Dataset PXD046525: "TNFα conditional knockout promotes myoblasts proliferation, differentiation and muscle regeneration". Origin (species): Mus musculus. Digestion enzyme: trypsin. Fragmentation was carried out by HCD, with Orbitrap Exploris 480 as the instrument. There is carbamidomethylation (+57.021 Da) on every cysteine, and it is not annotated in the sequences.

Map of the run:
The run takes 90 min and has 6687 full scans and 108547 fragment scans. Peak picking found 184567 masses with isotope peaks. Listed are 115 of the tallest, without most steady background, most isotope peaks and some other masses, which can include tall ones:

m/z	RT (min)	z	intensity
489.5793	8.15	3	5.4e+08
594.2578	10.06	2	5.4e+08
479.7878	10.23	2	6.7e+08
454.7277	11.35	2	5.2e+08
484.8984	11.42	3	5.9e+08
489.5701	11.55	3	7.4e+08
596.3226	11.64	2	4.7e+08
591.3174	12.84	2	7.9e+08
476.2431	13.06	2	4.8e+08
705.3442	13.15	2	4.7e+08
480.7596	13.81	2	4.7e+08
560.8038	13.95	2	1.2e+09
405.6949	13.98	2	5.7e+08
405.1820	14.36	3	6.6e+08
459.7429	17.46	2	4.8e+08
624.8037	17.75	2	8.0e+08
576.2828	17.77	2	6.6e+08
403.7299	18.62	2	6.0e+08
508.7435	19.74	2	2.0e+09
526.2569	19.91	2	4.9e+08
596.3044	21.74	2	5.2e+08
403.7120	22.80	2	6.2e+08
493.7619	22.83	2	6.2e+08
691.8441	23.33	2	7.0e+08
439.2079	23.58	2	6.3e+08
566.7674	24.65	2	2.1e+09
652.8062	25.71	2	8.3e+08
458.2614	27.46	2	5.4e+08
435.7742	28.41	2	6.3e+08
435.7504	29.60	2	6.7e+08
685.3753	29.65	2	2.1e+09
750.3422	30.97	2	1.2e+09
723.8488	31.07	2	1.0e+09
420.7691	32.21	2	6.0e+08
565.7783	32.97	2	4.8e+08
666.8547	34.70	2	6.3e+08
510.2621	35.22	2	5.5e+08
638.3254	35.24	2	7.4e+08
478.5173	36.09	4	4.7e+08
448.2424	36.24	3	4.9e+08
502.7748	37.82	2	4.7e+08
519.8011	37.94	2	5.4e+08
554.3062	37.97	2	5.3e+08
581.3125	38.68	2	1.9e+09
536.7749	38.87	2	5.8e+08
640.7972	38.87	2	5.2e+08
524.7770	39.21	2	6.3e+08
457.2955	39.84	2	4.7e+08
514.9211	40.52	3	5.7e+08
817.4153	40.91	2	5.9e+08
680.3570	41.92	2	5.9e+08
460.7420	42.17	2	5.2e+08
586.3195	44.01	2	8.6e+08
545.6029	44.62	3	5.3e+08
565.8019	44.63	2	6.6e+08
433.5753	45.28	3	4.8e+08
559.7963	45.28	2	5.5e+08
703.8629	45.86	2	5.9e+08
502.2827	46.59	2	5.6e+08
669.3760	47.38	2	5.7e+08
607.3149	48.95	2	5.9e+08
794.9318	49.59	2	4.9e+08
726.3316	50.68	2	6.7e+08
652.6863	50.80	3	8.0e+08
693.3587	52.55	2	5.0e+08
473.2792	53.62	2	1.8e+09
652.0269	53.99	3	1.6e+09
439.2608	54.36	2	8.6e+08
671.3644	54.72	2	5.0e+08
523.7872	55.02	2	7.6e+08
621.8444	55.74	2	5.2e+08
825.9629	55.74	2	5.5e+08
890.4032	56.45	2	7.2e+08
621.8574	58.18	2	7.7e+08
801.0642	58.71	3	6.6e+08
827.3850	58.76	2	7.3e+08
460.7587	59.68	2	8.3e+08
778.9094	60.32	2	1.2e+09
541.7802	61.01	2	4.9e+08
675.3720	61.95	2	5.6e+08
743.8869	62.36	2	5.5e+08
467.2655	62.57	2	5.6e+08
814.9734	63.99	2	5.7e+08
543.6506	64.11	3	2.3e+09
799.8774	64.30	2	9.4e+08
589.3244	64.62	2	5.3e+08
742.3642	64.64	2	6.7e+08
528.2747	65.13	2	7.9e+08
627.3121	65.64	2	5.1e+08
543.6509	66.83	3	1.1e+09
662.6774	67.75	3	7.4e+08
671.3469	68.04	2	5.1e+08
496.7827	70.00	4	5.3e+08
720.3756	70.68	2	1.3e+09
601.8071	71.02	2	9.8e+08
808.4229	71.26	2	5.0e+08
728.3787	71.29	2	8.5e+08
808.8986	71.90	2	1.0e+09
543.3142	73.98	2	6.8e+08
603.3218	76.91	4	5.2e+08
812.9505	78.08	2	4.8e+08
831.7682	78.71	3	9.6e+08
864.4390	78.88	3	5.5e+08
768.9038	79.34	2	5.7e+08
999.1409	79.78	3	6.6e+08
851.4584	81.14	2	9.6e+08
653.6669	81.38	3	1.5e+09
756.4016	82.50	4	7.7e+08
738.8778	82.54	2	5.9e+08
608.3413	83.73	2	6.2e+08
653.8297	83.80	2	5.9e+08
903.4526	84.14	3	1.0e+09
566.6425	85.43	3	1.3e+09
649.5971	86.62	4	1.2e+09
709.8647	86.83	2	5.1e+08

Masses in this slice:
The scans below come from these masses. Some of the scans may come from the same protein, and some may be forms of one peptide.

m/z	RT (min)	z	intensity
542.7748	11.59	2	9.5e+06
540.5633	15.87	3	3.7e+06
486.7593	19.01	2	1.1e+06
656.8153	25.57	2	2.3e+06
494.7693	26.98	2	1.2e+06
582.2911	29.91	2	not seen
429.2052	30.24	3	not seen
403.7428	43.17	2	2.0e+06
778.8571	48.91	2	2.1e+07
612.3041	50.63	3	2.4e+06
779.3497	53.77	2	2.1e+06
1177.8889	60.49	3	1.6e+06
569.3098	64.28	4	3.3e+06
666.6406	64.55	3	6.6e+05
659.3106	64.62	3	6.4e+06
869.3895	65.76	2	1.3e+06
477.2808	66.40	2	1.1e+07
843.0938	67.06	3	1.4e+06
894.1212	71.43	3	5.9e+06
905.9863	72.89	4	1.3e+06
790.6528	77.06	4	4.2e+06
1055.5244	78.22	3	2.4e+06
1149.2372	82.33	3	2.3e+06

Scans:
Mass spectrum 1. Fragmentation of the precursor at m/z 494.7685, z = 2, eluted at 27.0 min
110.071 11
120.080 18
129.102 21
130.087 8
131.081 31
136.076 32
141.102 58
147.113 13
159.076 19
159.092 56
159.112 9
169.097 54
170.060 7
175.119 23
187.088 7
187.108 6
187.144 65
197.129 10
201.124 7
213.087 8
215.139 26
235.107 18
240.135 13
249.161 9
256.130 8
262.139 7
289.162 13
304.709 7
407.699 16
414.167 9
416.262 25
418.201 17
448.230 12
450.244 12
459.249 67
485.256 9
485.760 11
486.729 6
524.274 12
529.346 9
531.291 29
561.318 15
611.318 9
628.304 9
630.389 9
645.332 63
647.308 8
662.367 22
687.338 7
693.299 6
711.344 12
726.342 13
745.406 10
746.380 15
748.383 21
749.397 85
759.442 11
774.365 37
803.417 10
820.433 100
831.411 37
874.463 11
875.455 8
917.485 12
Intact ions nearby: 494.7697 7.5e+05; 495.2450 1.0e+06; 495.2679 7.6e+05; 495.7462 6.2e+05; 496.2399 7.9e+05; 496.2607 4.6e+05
Match: APASTLCLR
Confidence: 99%
Peak labels: 820.43 y7, 749.40 y6, 459.25 y8(2+), 187.14 int TL-CO, 645.33 y5-NH3, 141.10 a2, 169.10 b2, 131.08 int AS-CO, 215.14 int TL, 175.12 y1, 662.37 y5, 159.08 int AS, 561.32 y4, 240.14 b3, 917.49 y8, 450.24 y8-H2O(2+), 448.23 y3, 485.76 prec-H2O(2+), 197.13 int TL-H2O, 803.42 y7-NH3, 256.13 int PAS

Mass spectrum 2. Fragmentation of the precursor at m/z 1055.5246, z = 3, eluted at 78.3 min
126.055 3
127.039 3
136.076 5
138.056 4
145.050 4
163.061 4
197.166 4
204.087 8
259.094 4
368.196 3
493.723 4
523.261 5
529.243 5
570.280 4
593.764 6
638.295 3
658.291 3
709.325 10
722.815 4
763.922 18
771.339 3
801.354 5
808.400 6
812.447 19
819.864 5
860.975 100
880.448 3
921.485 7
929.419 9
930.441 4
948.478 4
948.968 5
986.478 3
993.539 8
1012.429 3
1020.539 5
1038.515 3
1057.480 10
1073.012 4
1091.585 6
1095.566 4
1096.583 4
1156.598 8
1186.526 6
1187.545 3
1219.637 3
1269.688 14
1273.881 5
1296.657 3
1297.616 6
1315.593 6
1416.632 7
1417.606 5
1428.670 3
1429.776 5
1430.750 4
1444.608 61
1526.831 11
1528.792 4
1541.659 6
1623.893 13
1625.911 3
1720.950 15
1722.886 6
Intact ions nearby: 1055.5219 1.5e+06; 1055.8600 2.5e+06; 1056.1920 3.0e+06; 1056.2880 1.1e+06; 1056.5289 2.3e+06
Match: RGGGGSGGGGTQGAEEEPPPPLQAVLVADSFNR
Confidence: 90%
Peak labels: 860.98 y16(2+), 1444.61 b17, 812.45 y15(2+), 763.92 y14(2+), 1720.95 y16, 1623.89 y15, 1526.83 y14, 709.33 y6, 1057.48 b14, 929.42 b12, 921.49 y8, 1541.66 b18, 808.40 y7, 1091.59 y10, 593.76 b15(2+), 1186.53 b15, 1429.78 y13, 523.26 y4, 529.24 b7, 1020.54 y9, 801.35 b11, 819.86 b19(2+), 1073.01 b24(2+), 493.72 b13(2+), 722.82 b17(2+), 259.09 int EE, 771.34 b18(2+), 1219.64 y11, 658.29 b16(2+), 638.30 y5

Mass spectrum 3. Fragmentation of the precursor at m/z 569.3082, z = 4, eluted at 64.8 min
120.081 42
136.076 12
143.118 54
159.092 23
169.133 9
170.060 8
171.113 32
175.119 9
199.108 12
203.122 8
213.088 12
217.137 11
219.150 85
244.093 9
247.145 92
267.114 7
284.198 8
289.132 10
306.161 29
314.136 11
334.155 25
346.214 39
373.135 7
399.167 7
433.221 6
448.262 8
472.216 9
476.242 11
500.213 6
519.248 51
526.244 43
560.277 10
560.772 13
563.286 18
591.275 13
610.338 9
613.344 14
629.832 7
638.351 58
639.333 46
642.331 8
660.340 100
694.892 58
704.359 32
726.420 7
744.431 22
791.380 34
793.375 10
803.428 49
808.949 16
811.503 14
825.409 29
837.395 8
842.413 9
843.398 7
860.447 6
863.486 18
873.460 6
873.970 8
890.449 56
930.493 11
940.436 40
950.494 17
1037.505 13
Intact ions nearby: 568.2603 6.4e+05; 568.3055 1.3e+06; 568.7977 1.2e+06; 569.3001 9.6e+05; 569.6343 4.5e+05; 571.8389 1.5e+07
Match: GILMNEEVLGNQIHLHVTTR
Confidence: 99%
Peak labels: 694.89 y12(2+), 638.35 y11(2+), 143.12 a2, 171.11 b2, 744.43 y13(2+), 863.49 y7, 808.95 y14(2+), 613.34 y5, 930.49 y16(2+), 175.12 y1, 284.20 b3, 373.14 int NEE, 726.42 y6, 629.83 y11-NH3(2+), 873.46 y15(2+)
Likely also present: WFVLDAETR (2+, m/z 568.80): 334.16 b2, 591.28 y5, 704.36 y6, 803.43 y7, 950.49 y8

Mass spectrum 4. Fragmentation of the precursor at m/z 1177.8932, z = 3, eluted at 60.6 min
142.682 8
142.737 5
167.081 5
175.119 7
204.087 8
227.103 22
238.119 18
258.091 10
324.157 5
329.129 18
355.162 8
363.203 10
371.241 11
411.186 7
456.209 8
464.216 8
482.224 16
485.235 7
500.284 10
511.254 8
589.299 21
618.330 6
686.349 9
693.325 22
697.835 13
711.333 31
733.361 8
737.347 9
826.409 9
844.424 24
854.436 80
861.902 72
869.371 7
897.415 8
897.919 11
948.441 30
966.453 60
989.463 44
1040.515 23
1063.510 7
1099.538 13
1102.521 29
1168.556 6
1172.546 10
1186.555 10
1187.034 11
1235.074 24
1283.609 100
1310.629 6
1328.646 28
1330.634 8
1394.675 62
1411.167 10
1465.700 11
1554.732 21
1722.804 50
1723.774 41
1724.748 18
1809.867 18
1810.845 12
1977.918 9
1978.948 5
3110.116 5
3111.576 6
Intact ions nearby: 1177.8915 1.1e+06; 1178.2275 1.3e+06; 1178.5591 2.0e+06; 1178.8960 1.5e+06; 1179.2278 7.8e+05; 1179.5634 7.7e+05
Match: GATPEPSAPSAPPPAPEPSAPCAPEQWPAGEEPVR
Confidence: 99%
Peak labels: 1283.61 y24(2+), 854.44 y8, 861.90 y15(2+), 1394.68 y12, 966.45 b11, 1722.80 y15, 989.46 y18(2+), 711.33 b8, 948.44 b11-H2O, 1102.52 y20(2+), 1328.65 b15, 1235.07 y23(2+), 1040.52 y9, 227.10 int PE, 693.33 b8-H2O, 1554.73 b17, 589.30 int PPPAPE, 1809.87 b20, 329.13 int APC, 482.22 int PEPSA, 697.84 y12(2+), 897.92 y16(2+) M+1, 1465.70 y13, 371.24 y3, 363.20 int APPP, 1411.17 y27(2+), 1186.56 y22(2+), 258.09 int PC, 500.28 y4, 686.35 y6, 1977.92 y18, 733.36 y13(2+), 456.21 b5, 355.16 int PEQ, 511.25 int PSAPSA, 897.42 y16(2+), 175.12 y1, 1063.51 b12, 411.19 int PEPS, 1310.63 b15-H2O, 324.16 int PEP

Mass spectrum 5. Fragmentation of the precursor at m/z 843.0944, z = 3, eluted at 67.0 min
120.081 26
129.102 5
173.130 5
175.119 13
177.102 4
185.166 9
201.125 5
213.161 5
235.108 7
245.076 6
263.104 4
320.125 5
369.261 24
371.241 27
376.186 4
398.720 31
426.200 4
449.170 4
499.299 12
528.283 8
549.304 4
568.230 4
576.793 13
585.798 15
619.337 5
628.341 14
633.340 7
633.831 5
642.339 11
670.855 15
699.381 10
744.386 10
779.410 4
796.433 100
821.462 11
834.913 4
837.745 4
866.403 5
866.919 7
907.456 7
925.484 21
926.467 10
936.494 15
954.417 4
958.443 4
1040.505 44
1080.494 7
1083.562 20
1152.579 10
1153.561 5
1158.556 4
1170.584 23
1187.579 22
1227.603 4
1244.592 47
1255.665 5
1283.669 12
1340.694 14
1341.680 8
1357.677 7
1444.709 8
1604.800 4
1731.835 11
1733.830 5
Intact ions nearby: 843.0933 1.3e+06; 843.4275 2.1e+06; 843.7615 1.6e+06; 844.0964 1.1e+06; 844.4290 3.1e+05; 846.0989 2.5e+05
Match: VLRPPGGGSN[Deamidated]FSLGFDEPAEQPVR
Confidence: 98%
Peak labels: 796.43 y7, 1244.59 y11, 1040.51 y9, 398.72 y7(2+), 371.24 y3, 120.08 immonium F, 369.26 b3, 1170.58 b12, 1187.58 y10, 925.48 y8, 1083.56 b11, 936.49 b10, 585.80 b12(2+), 670.86 b14(2+), 628.34 y5, 1340.69 b14, 576.79 b12-H2O(2+), 175.12 y1, 1283.67 b13, 499.30 y4, 642.34 b13(2+), 821.46 b9, 1731.84 b17, 699.38 y6, 744.39 b15(2+), 1152.58 b12-H2O, 185.17 a2, 1444.71 y13, 235.11 int FS, 633.34 b13-H2O(2+), 907.46 y8-H2O, 1357.68 y12, 245.08 int DE, 320.13 int GFD, 633.83 b13-NH3(2+), 173.13 int SL-CO, 1153.56 b12-NH3, 213.16 b2, 201.13 int SL, 779.41 y7-NH3, 449.17 int GFDE, 263.10 int N[Deamidated]F, 426.20 int PAEQ

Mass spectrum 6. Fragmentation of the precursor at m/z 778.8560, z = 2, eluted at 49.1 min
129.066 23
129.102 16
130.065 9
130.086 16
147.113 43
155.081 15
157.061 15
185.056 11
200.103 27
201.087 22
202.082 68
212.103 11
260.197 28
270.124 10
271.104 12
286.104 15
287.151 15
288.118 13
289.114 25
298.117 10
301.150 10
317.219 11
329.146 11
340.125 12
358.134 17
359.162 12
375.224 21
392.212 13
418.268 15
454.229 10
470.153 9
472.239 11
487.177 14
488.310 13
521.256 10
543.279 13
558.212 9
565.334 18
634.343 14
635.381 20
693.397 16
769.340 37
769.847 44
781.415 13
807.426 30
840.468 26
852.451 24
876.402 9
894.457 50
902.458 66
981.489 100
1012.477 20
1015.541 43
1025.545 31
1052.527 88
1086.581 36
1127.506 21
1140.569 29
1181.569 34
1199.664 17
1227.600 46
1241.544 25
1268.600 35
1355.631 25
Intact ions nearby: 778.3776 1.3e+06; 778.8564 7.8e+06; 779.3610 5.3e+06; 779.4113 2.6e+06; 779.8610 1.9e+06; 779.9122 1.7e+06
Match: SNSSEASSGDFLDLK
Confidence: 99%
Peak labels: 981.49 y9, 1052.53 y10, 202.08 b2, 894.46 y8, 769.85 prec-H2O(2+), 147.11 y1, 1268.60 y12, 1181.57 y11, 807.43 y7, 260.20 y2, 1355.63 y13, 289.11 b3, 201.09 int EA, 375.22 y3, 635.38 y5, 358.13 b4-H2O, 129.10 y1-H2O, 130.09 y1-NH3, 487.18 b5-H2O, 288.12 int SEA, 488.31 y4, 271.10 b3-H2O, 185.06 b2-NH3, 558.21 b6-H2O
Likely also present: AGAESDGQFQFTGIK (2+, m/z 778.37): 129.07 b2, 200.10 b3, 317.22 y3, 329.15 b4, 418.27 y4, 565.33 y5, 693.40 y6, 840.47 y7, 1025.55 y9, 1140.57 y10, 1227.60 y11

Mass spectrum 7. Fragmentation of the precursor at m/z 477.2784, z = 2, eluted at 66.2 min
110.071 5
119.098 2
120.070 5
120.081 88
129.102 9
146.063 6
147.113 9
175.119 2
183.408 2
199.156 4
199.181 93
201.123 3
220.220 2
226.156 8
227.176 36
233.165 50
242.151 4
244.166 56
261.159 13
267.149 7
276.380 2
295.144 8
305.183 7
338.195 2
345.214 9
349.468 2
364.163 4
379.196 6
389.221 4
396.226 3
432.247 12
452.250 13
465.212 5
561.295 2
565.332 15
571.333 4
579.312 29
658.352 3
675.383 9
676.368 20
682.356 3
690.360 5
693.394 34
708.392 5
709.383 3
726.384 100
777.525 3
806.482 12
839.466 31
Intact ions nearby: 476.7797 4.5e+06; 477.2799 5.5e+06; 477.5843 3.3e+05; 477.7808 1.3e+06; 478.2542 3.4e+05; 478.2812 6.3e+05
Match: FLQLFGTK
Confidence: 99%
Peak labels: 120.08 immonium F, 233.17 a2, 693.39 y6, 676.37 y6-NH3, 565.33 y5, 452.25 y4, 261.16 b2, 806.48 y7, 147.11 y1, 675.38 y6-H2O, 129.10 y1-H2O, 305.18 y3, 389.22 b3, 338.20 y6-H2O(2+)

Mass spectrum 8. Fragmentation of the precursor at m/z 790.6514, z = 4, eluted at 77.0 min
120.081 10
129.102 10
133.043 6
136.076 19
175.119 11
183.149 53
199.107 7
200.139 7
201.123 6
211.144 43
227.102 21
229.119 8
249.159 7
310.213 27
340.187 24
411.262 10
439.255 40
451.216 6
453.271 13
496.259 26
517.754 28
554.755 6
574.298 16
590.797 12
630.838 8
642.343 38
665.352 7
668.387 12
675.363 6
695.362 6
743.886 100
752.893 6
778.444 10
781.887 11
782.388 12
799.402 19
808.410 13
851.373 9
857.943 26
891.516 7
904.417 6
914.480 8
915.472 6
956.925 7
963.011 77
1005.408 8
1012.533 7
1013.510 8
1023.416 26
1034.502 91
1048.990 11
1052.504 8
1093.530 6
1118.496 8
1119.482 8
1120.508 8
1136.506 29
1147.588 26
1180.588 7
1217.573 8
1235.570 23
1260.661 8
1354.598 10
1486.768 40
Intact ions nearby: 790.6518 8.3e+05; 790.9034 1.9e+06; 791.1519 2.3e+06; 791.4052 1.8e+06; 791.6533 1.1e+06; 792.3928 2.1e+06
Match: no reliable match

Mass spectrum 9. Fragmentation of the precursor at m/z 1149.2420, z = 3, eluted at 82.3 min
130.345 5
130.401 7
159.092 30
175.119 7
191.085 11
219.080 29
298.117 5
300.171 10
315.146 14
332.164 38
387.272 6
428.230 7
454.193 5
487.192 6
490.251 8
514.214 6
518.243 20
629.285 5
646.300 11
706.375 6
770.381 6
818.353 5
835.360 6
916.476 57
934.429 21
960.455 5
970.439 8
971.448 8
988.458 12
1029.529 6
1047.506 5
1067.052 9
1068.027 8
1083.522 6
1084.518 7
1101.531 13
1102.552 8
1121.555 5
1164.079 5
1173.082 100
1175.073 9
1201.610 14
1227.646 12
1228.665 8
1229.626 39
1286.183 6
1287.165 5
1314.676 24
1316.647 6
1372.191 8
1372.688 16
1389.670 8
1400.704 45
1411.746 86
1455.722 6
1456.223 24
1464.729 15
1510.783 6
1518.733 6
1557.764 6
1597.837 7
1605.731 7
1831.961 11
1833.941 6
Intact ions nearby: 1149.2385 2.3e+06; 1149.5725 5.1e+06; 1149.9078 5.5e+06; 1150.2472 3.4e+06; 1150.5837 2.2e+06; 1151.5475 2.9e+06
Match: SMLWQGDGLLPDTAEPHSVPSPTLPSTEDVIR
Confidence: 99%
Peak labels: 1173.08 y22(2+), 1411.75 y13, 916.48 y8, 1400.70 y27(2+), 1229.63 y23(2+), 332.16 b3, 159.09 immonium W, 219.08 b2, 1456.22 y28-NH3(2+), 1314.68 y12, 518.24 b4, 1372.69 y26(2+) M+1, 1464.73 y28(2+), 315.15 int WQ, 1101.53 b10, 988.46 b9, 1227.65 y11, 1831.96 y17, 191.09 a2, 646.30 b5, 300.17 int LW, 1067.05 y20(2+), 1372.19 y26(2+), 490.25 a4, 971.45 b9-H2O M+1, 970.44 b9-H2O, 175.12 y1, 1597.84 y15, 428.23 int LWQ, 1084.52 b10-NH3, 387.27 y3, 514.21 int PDTAE, 1455.72 y28-H2O(2+), 1286.18 y24(2+), 1557.76 y29(2+), 1083.52 b10-H2O, 487.19 int WQGD, 706.38 y13(2+), 960.46 a9, 629.29 b5-NH3, 818.35 b7, 1164.08 y22-H2O(2+)

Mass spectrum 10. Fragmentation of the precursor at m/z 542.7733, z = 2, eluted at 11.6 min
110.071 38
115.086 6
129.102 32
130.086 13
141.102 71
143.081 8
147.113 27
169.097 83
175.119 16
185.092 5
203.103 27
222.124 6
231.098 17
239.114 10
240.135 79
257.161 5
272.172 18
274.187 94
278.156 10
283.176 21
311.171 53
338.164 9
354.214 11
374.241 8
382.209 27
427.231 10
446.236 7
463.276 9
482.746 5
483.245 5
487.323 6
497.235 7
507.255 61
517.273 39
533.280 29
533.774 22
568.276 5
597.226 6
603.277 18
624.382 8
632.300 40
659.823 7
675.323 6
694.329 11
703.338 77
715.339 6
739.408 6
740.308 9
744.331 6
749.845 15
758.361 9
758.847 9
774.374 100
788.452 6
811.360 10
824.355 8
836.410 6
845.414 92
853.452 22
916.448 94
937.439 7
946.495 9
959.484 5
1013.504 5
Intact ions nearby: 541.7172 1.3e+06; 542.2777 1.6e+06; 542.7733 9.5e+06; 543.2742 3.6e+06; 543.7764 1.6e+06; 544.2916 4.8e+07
Match: APAAAADAGDVR
Confidence: 99%
Peak labels: 774.37 y8, 916.45 y10, 274.19 y2, 845.41 y9, 169.10 b2, 240.14 b3, 703.34 y7, 141.10 a2, 507.26 y11(2+), 311.17 b4, 632.30 y6, 517.27 y5, 382.21 b5, 283.18 a4, 175.12 y1, 354.21 a5, 811.36 b10, 143.08 int AA, 497.24 int PAAAAD, 446.24 y4, 115.09 int AA-CO, 222.12 b3-H2O, 1013.50 y11, 568.28 b7, 257.16 y2-NH3

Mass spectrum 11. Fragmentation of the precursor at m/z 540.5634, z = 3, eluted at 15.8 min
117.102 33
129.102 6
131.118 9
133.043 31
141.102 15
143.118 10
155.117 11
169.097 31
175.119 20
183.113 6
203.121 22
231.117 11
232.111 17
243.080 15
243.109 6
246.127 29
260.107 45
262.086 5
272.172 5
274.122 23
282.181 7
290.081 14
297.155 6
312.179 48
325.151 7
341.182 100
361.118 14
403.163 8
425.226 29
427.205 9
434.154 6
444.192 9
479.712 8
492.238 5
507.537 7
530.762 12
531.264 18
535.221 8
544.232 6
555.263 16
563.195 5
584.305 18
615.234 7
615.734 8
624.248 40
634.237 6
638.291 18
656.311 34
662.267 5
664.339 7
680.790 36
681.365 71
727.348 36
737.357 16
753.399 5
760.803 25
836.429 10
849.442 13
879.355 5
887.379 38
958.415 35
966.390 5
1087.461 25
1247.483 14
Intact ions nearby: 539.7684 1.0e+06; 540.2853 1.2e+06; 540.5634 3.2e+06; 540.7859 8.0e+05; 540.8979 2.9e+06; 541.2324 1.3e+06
Match: VCLCEACATQDHR
Confidence: 99%
Peak labels: 312.18 y2, 260.11 b2, 624.25 y10(2+), 887.38 y7, 680.79 y11(2+), 727.35 y6, 958.42 y8, 656.31 y5, 133.04 immonium C(cam), 246.13 int CL-CO, 760.80 y12(2+), 1087.46 y9, 274.12 int CL, 175.12 y1, 232.11 a2, 555.26 y4, 290.08 int CE, 361.12 int CEA, 1247.48 y10, 427.21 y3, 444.19 y7(2+), 403.16 int LCE, 615.73 y10-NH3(2+), 479.71 y8(2+), 507.54 y12(3+), 434.15 int CLC, 544.23 y9(2+), 662.27 b5, 563.20 int CLCE, 262.09 int CE-CO

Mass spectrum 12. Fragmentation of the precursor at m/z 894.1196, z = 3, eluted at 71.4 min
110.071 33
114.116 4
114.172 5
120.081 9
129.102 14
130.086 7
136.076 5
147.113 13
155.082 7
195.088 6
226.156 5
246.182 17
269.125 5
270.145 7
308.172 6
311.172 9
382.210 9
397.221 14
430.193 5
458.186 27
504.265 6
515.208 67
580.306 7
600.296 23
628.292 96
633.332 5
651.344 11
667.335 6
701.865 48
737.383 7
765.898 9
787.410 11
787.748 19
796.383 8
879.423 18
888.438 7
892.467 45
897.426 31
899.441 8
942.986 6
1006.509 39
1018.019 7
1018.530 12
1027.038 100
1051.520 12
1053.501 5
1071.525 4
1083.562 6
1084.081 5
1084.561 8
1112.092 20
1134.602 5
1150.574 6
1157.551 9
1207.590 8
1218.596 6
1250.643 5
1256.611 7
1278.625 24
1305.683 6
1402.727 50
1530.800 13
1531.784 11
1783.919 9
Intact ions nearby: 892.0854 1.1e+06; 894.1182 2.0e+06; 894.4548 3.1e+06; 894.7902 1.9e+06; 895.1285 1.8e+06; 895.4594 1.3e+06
Match: [Acetyl]-MFHGIPATPGVGAPGNKPELYEEVK
Confidence: 99%
Peak labels: 1027.04 y20(2+), 628.29 b5, 515.21 b4, 1402.73 y12, 701.87 y12(2+), 892.47 y17(2+), 1006.51 y8, 110.07 immonium H, 897.43 b8, 458.19 b3, 1278.63 b13, 600.30 a5, 1112.09 y22(2+), 787.75 y23(3+) M+1, 879.42 b8-H2O, 246.18 y2, 397.22 int PGNK, 129.10 y1-H2O, 147.11 y1, 1530.80 y14, 1018.53 y20-NH3(2+), 1051.52 b10, 787.41 y23(3+), 120.08 immonium F, 1783.92 y17, 311.17 int PGVG, 382.21 int PGVGA, 765.90 y14(2+), 796.38 b7, 1207.59 b12, 1018.02 y20-H2O(2+), 155.08 int PG, 888.44 prec-NH3(3+), 270.15 int PAT, 737.38 y13(2+), 130.09 y1-NH3, 1305.68 y11, 1083.56 y21(2+), 1150.57 b11, 942.99 y18(2+), 195.09 int HG, 504.27 y4, 667.34 y5, 308.17 int HGI, 226.16 int KP, 136.08 immonium Y, 269.13 int PGN, 1134.60 y9, 1250.64 a13, 430.19 a3

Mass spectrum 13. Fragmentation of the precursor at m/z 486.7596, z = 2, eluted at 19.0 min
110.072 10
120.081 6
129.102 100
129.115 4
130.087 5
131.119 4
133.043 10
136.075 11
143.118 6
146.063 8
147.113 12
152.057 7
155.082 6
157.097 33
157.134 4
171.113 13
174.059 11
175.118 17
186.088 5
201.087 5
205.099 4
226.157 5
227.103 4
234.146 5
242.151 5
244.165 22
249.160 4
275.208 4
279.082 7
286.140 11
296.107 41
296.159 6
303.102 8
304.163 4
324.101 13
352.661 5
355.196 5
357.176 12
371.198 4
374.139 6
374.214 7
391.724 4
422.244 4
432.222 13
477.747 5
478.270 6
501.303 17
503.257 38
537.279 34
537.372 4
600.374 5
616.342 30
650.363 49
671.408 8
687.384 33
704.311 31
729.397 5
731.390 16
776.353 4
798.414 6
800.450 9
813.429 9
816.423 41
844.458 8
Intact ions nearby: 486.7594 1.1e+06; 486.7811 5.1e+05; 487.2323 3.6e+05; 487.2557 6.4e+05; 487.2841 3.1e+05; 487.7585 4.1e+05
Match: GVEALAQER
Confidence: 99%
Peak labels: 129.10 a2, 816.42 y7, 503.26 y4, 687.38 y6, 157.10 b2, 616.34 y5, 175.12 y1, 432.22 y3, 357.18 b4, 286.14 b3, 798.41 b8, 201.09 int EA, 477.75 prec-H2O(2+), 129.12 immonium R, 304.16 y2
Likely also present: CYIYQAR (2+, m/z 487.23): 324.10 b2, 374.21 y3, 537.28 y4, 650.36 y5, 813.43 y6

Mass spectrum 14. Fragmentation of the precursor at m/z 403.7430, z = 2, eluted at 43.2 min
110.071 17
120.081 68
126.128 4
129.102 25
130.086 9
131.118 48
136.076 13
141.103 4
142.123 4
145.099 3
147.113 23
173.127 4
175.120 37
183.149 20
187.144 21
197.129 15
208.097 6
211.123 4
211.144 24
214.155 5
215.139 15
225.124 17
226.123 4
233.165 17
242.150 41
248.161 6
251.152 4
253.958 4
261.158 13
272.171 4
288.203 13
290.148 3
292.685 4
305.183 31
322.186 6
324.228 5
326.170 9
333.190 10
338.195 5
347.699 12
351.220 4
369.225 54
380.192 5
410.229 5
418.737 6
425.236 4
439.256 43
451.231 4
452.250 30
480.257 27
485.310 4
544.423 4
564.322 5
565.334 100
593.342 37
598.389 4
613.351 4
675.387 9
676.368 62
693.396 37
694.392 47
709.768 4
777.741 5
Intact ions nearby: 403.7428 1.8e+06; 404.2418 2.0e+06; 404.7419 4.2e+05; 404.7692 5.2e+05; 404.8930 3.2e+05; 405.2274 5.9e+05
Compared with scan 7, the neutral mass is about 147.07 Da lighter. Shared peaks include scan 7's y1, y3, y4, y5 and y6. Moved by the same mass: that scan's b3 to 242.15 (b2 here).
Match: LQLFGTK
Confidence: 99%
Peak labels: 565.33 y5, 120.08 immonium F, 676.37 y6-NH3, 242.15 b2, 693.40 y6, 305.18 y3, 452.25 y4, 129.10 y1-H2O, 147.11 y1, 225.12 b2-NH3, 233.17 int LF-CO, 261.16 int LF, 675.39 y6-H2O, 130.09 y1-NH3, 248.16 y2, 214.16 a2, 338.20 y6-H2O(2+)

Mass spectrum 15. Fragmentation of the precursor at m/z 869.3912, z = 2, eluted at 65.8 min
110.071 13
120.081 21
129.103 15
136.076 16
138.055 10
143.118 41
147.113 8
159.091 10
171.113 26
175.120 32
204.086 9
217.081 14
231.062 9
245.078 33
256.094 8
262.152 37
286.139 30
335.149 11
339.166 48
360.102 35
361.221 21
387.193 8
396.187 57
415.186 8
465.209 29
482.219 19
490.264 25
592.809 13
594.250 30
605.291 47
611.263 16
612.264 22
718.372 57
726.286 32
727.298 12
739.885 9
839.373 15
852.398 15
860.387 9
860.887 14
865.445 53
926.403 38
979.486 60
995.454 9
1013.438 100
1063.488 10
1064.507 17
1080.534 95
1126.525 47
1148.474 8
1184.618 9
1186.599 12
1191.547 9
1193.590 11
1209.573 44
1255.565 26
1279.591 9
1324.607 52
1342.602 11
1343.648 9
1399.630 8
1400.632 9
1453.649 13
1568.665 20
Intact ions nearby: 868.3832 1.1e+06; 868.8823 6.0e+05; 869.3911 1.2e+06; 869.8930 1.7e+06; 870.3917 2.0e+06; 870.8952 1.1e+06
Match: [Gln->pyro-Glu]-QVQGSEISSIDEFCR
Confidence: 99%
Peak labels: 1013.44 y8, 396.19 b4, 339.17 b3, 1126.53 y9, 926.40 y7, 245.08 int DE, 175.12 y1, 726.29 y5, 594.25 b6-H2O, 465.21 b5-H2O, 1255.57 y10, 612.26 b6, 120.08 immonium F, 482.22 y3, 611.26 y4, 839.37 y6, 860.89 prec-NH3(2+), 217.08 int SE, 335.15 y2, 1342.60 y11, 860.39 prec-H2O(2+), 1400.63 y12 M+1, 1399.63 y12

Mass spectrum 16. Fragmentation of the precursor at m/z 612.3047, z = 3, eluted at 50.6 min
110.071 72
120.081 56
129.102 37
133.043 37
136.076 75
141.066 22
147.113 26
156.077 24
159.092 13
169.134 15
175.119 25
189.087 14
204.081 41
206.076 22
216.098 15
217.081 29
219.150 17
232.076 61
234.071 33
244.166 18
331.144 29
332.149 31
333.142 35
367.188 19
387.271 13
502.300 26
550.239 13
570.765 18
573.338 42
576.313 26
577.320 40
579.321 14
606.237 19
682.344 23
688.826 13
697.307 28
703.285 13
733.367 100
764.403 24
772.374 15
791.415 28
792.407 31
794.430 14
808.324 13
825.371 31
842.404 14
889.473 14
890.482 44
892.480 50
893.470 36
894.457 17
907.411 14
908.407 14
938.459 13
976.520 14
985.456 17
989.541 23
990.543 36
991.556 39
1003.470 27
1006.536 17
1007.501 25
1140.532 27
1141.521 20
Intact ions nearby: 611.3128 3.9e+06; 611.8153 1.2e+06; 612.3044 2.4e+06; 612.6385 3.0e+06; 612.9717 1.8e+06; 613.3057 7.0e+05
Match: VSNLHMYSAVCADVIR
Confidence: 90%
Peak labels: 733.37 y6, 136.08 immonium Y, 110.07 immonium H, 573.34 y5, 133.04 immonium C(cam), 331.14 int AVC, 1003.47 b9, 502.30 y4, 175.12 y1, 682.34 b6, 367.19 y6(2+), 985.46 b9-H2O, 387.27 y3

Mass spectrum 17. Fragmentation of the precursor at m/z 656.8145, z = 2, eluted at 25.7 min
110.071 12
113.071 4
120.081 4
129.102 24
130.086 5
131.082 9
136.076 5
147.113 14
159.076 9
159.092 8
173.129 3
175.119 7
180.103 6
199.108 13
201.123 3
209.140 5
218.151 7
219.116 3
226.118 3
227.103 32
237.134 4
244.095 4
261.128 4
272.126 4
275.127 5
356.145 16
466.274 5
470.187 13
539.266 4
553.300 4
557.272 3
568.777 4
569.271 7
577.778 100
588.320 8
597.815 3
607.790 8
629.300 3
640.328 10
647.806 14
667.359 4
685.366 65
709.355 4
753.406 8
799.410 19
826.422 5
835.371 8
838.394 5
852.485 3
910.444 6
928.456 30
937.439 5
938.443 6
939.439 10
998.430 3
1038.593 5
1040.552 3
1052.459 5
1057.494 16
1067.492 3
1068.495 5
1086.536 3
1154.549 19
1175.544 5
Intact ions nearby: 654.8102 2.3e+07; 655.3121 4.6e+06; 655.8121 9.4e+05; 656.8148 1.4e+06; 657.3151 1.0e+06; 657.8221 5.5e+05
Match: GTPEENPPSWAK
Confidence: 99%
Peak labels: 577.78 y10(2+), 685.37 y6, 227.10 int PE, 928.46 y8, 129.10 y1-H2O, 799.41 y7, 1154.55 y10, 356.15 int PEE, 1057.49 y9, 647.81 prec-H2O(2+), 147.11 y1, 470.19 int PEEN, 199.11 int TP, 159.08 b2, 131.08 a2, 588.32 y5, 159.09 immonium W, 218.15 y2, 910.44 y8-H2O, 130.09 y1-NH3, 244.10 int EN, 568.78 y10-H2O(2+), 667.36 y6-H2O, 201.12 y2-NH3

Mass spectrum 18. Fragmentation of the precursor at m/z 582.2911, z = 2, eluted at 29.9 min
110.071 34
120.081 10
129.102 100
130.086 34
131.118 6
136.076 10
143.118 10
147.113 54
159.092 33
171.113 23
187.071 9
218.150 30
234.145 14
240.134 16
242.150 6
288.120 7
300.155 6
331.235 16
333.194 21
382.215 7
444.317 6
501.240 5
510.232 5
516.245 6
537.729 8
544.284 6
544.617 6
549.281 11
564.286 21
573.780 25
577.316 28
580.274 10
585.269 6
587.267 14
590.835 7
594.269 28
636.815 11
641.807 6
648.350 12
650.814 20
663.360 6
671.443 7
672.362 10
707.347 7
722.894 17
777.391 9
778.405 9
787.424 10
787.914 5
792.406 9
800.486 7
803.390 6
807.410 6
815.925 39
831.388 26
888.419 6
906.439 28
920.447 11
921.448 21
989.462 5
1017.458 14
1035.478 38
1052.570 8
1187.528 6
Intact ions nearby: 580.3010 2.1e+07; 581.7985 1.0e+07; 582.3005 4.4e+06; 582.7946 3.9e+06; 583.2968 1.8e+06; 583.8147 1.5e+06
Match: KEEEAPFWK
Confidence: 99%
Peak labels: 129.10 y1-H2O, 147.11 y1, 1035.48 y8, 130.09 y1-NH3, 159.09 immonium W, 906.44 y7, 577.32 y4, 831.39 b7, 573.78 prec-NH3(2+), 333.19 y2, 240.13 b2-H2O, 1017.46 b8, 587.27 b5, 648.35 y5, 120.08 immonium F, 777.39 y6, 888.42 y7-H2O, 803.39 a7
Likely also present: LGETYKDHENIIIAK (3+, m/z 581.98): 171.11 b2, 218.15 y2, 300.16 b3, 331.24 y3, 444.32 y4, 671.44 y6, 800.49 y7, 1052.57 y9, 1187.53 b10

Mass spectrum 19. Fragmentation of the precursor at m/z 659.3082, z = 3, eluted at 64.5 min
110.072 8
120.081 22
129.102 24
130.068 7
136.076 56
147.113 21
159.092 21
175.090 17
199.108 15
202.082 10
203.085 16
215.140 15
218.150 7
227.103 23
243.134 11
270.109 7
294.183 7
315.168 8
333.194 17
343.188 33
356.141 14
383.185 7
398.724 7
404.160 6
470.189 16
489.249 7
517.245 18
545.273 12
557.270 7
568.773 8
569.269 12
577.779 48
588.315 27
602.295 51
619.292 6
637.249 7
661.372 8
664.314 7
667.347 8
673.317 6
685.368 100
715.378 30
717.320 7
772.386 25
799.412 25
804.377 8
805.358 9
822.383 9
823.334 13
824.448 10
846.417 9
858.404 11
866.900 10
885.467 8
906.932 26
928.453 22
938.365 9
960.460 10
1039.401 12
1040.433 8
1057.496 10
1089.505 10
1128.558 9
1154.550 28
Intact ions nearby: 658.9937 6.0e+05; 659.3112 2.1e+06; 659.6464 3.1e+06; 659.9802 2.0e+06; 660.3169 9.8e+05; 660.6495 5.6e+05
Compared with scan 17, this peptide measures about 663.29 Da heavier. The peaks in common include scan 17's y2, y5, y6, y7, y8, y9, y10 and y10(2+). Moved by the same mass: that scan's b2 to 822.38 (b8 here).
Match: MASNIFGTPEENPPSWAK
Confidence: 90%
Peak labels: 685.37 y6, 577.78 y10(2+), 343.19 y6(2+), 1154.55 y10, 588.32 y5, 799.41 y7, 129.10 y1-H2O, 227.10 int PE, 928.45 y8, 120.08 immonium F, 147.11 y1, 159.09 immonium W, 517.25 b5, 175.09 a2, 203.09 b2, 470.19 int PEEN, 199.11 int TP, 569.27 y10-NH3(2+), 1057.50 y9, 202.08 int SN, 822.38 b8, 805.36 b8-NH3, 315.17 int SNI, 568.77 y10-H2O(2+), 804.38 b8-H2O, 489.25 a5, 664.31 b6, 218.15 y2, 619.29 y11-H2O(2+), 404.16 b4

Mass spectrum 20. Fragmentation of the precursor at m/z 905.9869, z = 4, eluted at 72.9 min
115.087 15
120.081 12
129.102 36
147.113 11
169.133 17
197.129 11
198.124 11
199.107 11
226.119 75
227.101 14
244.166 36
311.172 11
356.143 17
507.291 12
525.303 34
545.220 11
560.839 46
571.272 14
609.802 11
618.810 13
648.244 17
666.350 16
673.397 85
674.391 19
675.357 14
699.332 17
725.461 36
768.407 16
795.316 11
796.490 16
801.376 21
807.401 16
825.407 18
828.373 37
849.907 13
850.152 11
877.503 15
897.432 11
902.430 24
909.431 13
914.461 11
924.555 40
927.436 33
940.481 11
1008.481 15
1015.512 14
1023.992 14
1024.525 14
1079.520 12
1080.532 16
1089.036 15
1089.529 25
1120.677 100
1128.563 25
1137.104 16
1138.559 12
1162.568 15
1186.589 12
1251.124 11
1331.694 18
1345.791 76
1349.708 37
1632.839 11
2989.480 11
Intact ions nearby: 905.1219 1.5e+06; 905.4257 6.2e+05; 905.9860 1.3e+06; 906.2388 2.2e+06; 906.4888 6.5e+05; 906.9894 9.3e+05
Match: EAKPVPQEQQTLPSVSAEQEVPQPVQAPASLLPK
Confidence: 90%
Peak labels: 1120.68 y11, 673.40 y13(2+), 1345.79 y13, 226.12 int PQ, 560.84 y11(2+), 924.56 y9, 1349.71 b12, 129.10 y1-H2O, 725.46 y7, 244.17 y2, 525.30 b5, 1089.53 b20(2+) M+1, 1331.69 b12-H2O, 169.13 int PV-CO, 666.35 b12-H2O(2+), 796.49 y8, 1080.53 b20-NH3(2+), 1089.04 b20(2+), 1015.51 b19-H2O(2+), 675.36 b12(2+), 1024.53 b19(2+), 571.27 int PSVSAE, 618.81 b11(2+), 507.29 b5-H2O, 1138.56 b21(2+), 147.11 y1, 1251.12 b23(2+), 197.13 int PV, 609.80 b11-H2O(2+), 1632.84 b15, 311.17 b3-H2O, 198.12 int PQ-CO

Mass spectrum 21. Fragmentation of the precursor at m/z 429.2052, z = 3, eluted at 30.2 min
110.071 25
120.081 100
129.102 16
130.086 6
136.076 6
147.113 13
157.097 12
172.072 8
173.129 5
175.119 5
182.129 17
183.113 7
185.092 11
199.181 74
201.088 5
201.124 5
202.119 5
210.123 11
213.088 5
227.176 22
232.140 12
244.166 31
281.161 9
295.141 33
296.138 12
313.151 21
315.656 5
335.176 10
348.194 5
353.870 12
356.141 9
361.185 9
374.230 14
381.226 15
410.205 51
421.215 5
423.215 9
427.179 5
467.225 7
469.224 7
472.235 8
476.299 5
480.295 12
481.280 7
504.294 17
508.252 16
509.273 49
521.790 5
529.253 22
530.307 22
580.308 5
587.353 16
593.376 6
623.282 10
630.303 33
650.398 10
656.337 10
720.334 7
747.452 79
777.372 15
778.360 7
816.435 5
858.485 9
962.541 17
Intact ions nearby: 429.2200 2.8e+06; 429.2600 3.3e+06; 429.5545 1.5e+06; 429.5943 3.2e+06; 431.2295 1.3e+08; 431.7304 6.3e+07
Match: MSHLPPDFEGR
Confidence: 99%
Peak labels: 120.08 immonium F, 110.07 immonium H, 508.25 y4, 232.14 y2, 623.28 y5, 356.14 b3, 361.19 y3, 720.33 y6, 469.22 b4, 778.36 b7, 175.12 y1

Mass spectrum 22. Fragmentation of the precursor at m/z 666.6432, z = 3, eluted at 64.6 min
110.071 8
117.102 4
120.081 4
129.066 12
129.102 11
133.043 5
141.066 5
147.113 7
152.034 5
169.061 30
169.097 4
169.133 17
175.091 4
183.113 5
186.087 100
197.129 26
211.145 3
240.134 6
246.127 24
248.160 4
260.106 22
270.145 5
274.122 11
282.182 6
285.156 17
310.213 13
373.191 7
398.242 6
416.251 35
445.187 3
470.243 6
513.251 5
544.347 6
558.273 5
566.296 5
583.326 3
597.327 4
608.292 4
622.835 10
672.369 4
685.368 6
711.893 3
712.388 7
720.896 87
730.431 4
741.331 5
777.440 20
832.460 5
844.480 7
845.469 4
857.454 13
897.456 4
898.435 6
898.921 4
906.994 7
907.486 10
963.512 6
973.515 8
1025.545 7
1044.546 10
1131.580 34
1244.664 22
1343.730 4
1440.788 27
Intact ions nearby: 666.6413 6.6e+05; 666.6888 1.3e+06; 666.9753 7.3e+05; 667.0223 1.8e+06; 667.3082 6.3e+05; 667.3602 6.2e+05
Match: MASNIFGTPEENPPSWAK, carrying a sodium ion in place of a proton (+21.982 Da) at an undetermined site
Confidence: 25%
Peak labels: 129.10 y1-H2O, 147.11 y1, 898.44 y16(2+), 685.37 y6, 741.33 y13(2+), 175.09 a2, 120.08 immonium F

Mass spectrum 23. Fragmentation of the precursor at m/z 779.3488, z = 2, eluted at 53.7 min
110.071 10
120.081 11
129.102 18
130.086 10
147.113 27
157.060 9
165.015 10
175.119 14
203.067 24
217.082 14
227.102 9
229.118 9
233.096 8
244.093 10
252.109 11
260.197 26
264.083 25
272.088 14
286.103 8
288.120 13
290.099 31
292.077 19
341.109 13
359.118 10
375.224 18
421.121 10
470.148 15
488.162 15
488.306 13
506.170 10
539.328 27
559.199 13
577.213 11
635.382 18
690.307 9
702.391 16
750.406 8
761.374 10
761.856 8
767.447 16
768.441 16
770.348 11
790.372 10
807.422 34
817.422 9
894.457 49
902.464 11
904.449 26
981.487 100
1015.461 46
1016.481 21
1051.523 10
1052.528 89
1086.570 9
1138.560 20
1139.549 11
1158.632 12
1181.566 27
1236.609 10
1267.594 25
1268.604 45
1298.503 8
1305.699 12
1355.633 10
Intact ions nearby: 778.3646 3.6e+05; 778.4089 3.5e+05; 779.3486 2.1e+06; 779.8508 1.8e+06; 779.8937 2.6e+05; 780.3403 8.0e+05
Compared with scan 6, this peptide measures about 0.99 Da heavier. Shared peaks include scan 6's y5, y7, y8, y9, y10, y11, y12 and y13. Shifted by that mass: scan 6's b2 to 203.07, b3 to 290.10.
Match: SN[Deamidated]SSEASSGDFLDLK
Confidence: 95%
Peak labels: 981.49 y9, 1052.53 y10, 894.46 y8, 1268.60 y12, 807.42 y7, 290.10 b3, 1181.57 y11, 147.11 y1, 260.20 y2, 203.07 b2, 129.10 y1-H2O, 375.22 y3, 635.38 y5, 488.16 b5-H2O, 217.08 int SE, 272.09 b3-H2O, 559.20 b6-H2O, 488.31 y4, 288.12 int SEA, 770.35 prec-H2O(2+), 120.08 immonium F, 577.21 b6, 1355.63 y13, 506.17 b5, 130.09 y1-NH3, 359.12 b4-H2O, 229.12 int LD, 750.41 y6, 1298.50 b13

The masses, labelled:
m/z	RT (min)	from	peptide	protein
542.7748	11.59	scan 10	APAAAADAGDVR	Uncharacterized protein C1orf198 homolog (Q8C3W1)
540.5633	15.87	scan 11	VCLCEACATQDHR	Trim47
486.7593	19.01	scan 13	GVEALAQER	Fcsk
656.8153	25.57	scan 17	GTPEENPPSWAK	Jpt1
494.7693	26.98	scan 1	APASTLCLR	Fbxw11
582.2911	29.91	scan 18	KEEEAPFWK	Uncharacterized protein C1orf198 homolog (Q8C3W1)
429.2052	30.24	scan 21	MSHLPPDFEGR	Vps28
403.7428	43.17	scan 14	LQLFGTK	Trim47
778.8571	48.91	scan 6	SNSSEASSGDFLDLK	Jpt1
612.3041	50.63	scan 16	VSNLHMYSAVCADVIR	Eif2b5
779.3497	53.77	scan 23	SN[Deamidated]SSEASSGDFLDLK	Jpt1
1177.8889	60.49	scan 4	GATPEPSAPSAPPPAPEPSAPCAPEQWPAGEEPVR	Trim47
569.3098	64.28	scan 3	GILMNEEVLGNQIHLHVTTR	Eif2b5
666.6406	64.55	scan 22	MASNIFGTPEENPPSWAK plus a sodium ion in place of a proton (+21.982 Da), site not determined (only a guess)	Jpt1, if the peptide is right
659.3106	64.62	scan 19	MASNIFGTPEENPPSWAK	Jpt1
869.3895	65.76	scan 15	[Gln->pyro-Glu]-QVQGSEISSIDEFCR	Vps28
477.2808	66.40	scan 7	FLQLFGTK	Trim47
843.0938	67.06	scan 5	VLRPPGGGSN[Deamidated]FSLGFDEPAEQPVR	Jpt1
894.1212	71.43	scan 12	[Acetyl]-MFHGIPATPGVGAPGNKPELYEEVK	Vps28
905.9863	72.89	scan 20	EAKPVPQEQQTLPSVSAEQEVPQPVQAPASLLPK	Uncharacterized protein C1orf198 homolog (Q8C3W1)
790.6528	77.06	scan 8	not assigned	-
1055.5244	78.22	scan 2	RGGGGSGGGGTQGAEEEPPPPLQAVLVADSFNR	Eif2b5
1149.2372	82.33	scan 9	SMLWQGDGLLPDTAEPHSVPSPTLPSTEDVIR	Git2

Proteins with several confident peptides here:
- Scans 2, 3 and 16: 3 peptides of Translation initiation factor eIF2B subunit epsilon (Eif2b5, Q8CHW4). These scans cover residues 18-50, 271-290 and 296-311 of its 717 residues.
- Scans 4, 7, 11 and 14: 4 peptides of E3 ubiquitin-protein ligase TRIM47 (Trim47, Q8C0E3). These scans cover residues 98-132, 202-214 and 443-450 of its 641 residues.
- Scans 5, 6, 17, 19 and 23: 4 peptides of Jupiter microtubule associated homolog 1 (Jpt1, P97825). These scans cover residues 20-43, 47-64 and 85-99 of its 154 residues. Scan 22 may belong here too.
- Scans 10, 18 and 20: 3 peptides of Uncharacterized protein C1orf198 homolog (Q8C3W1). These scans cover residues 79-90, 185-193 and 239-272 of its 322 residues.
- Scans 12, 15 and 21: 3 peptides of Vacuolar protein sorting-associated protein 28 homolog (Vps28, Q9D1C8). These scans cover residues 1-25, 83-97 and 167-177 of its 221 residues.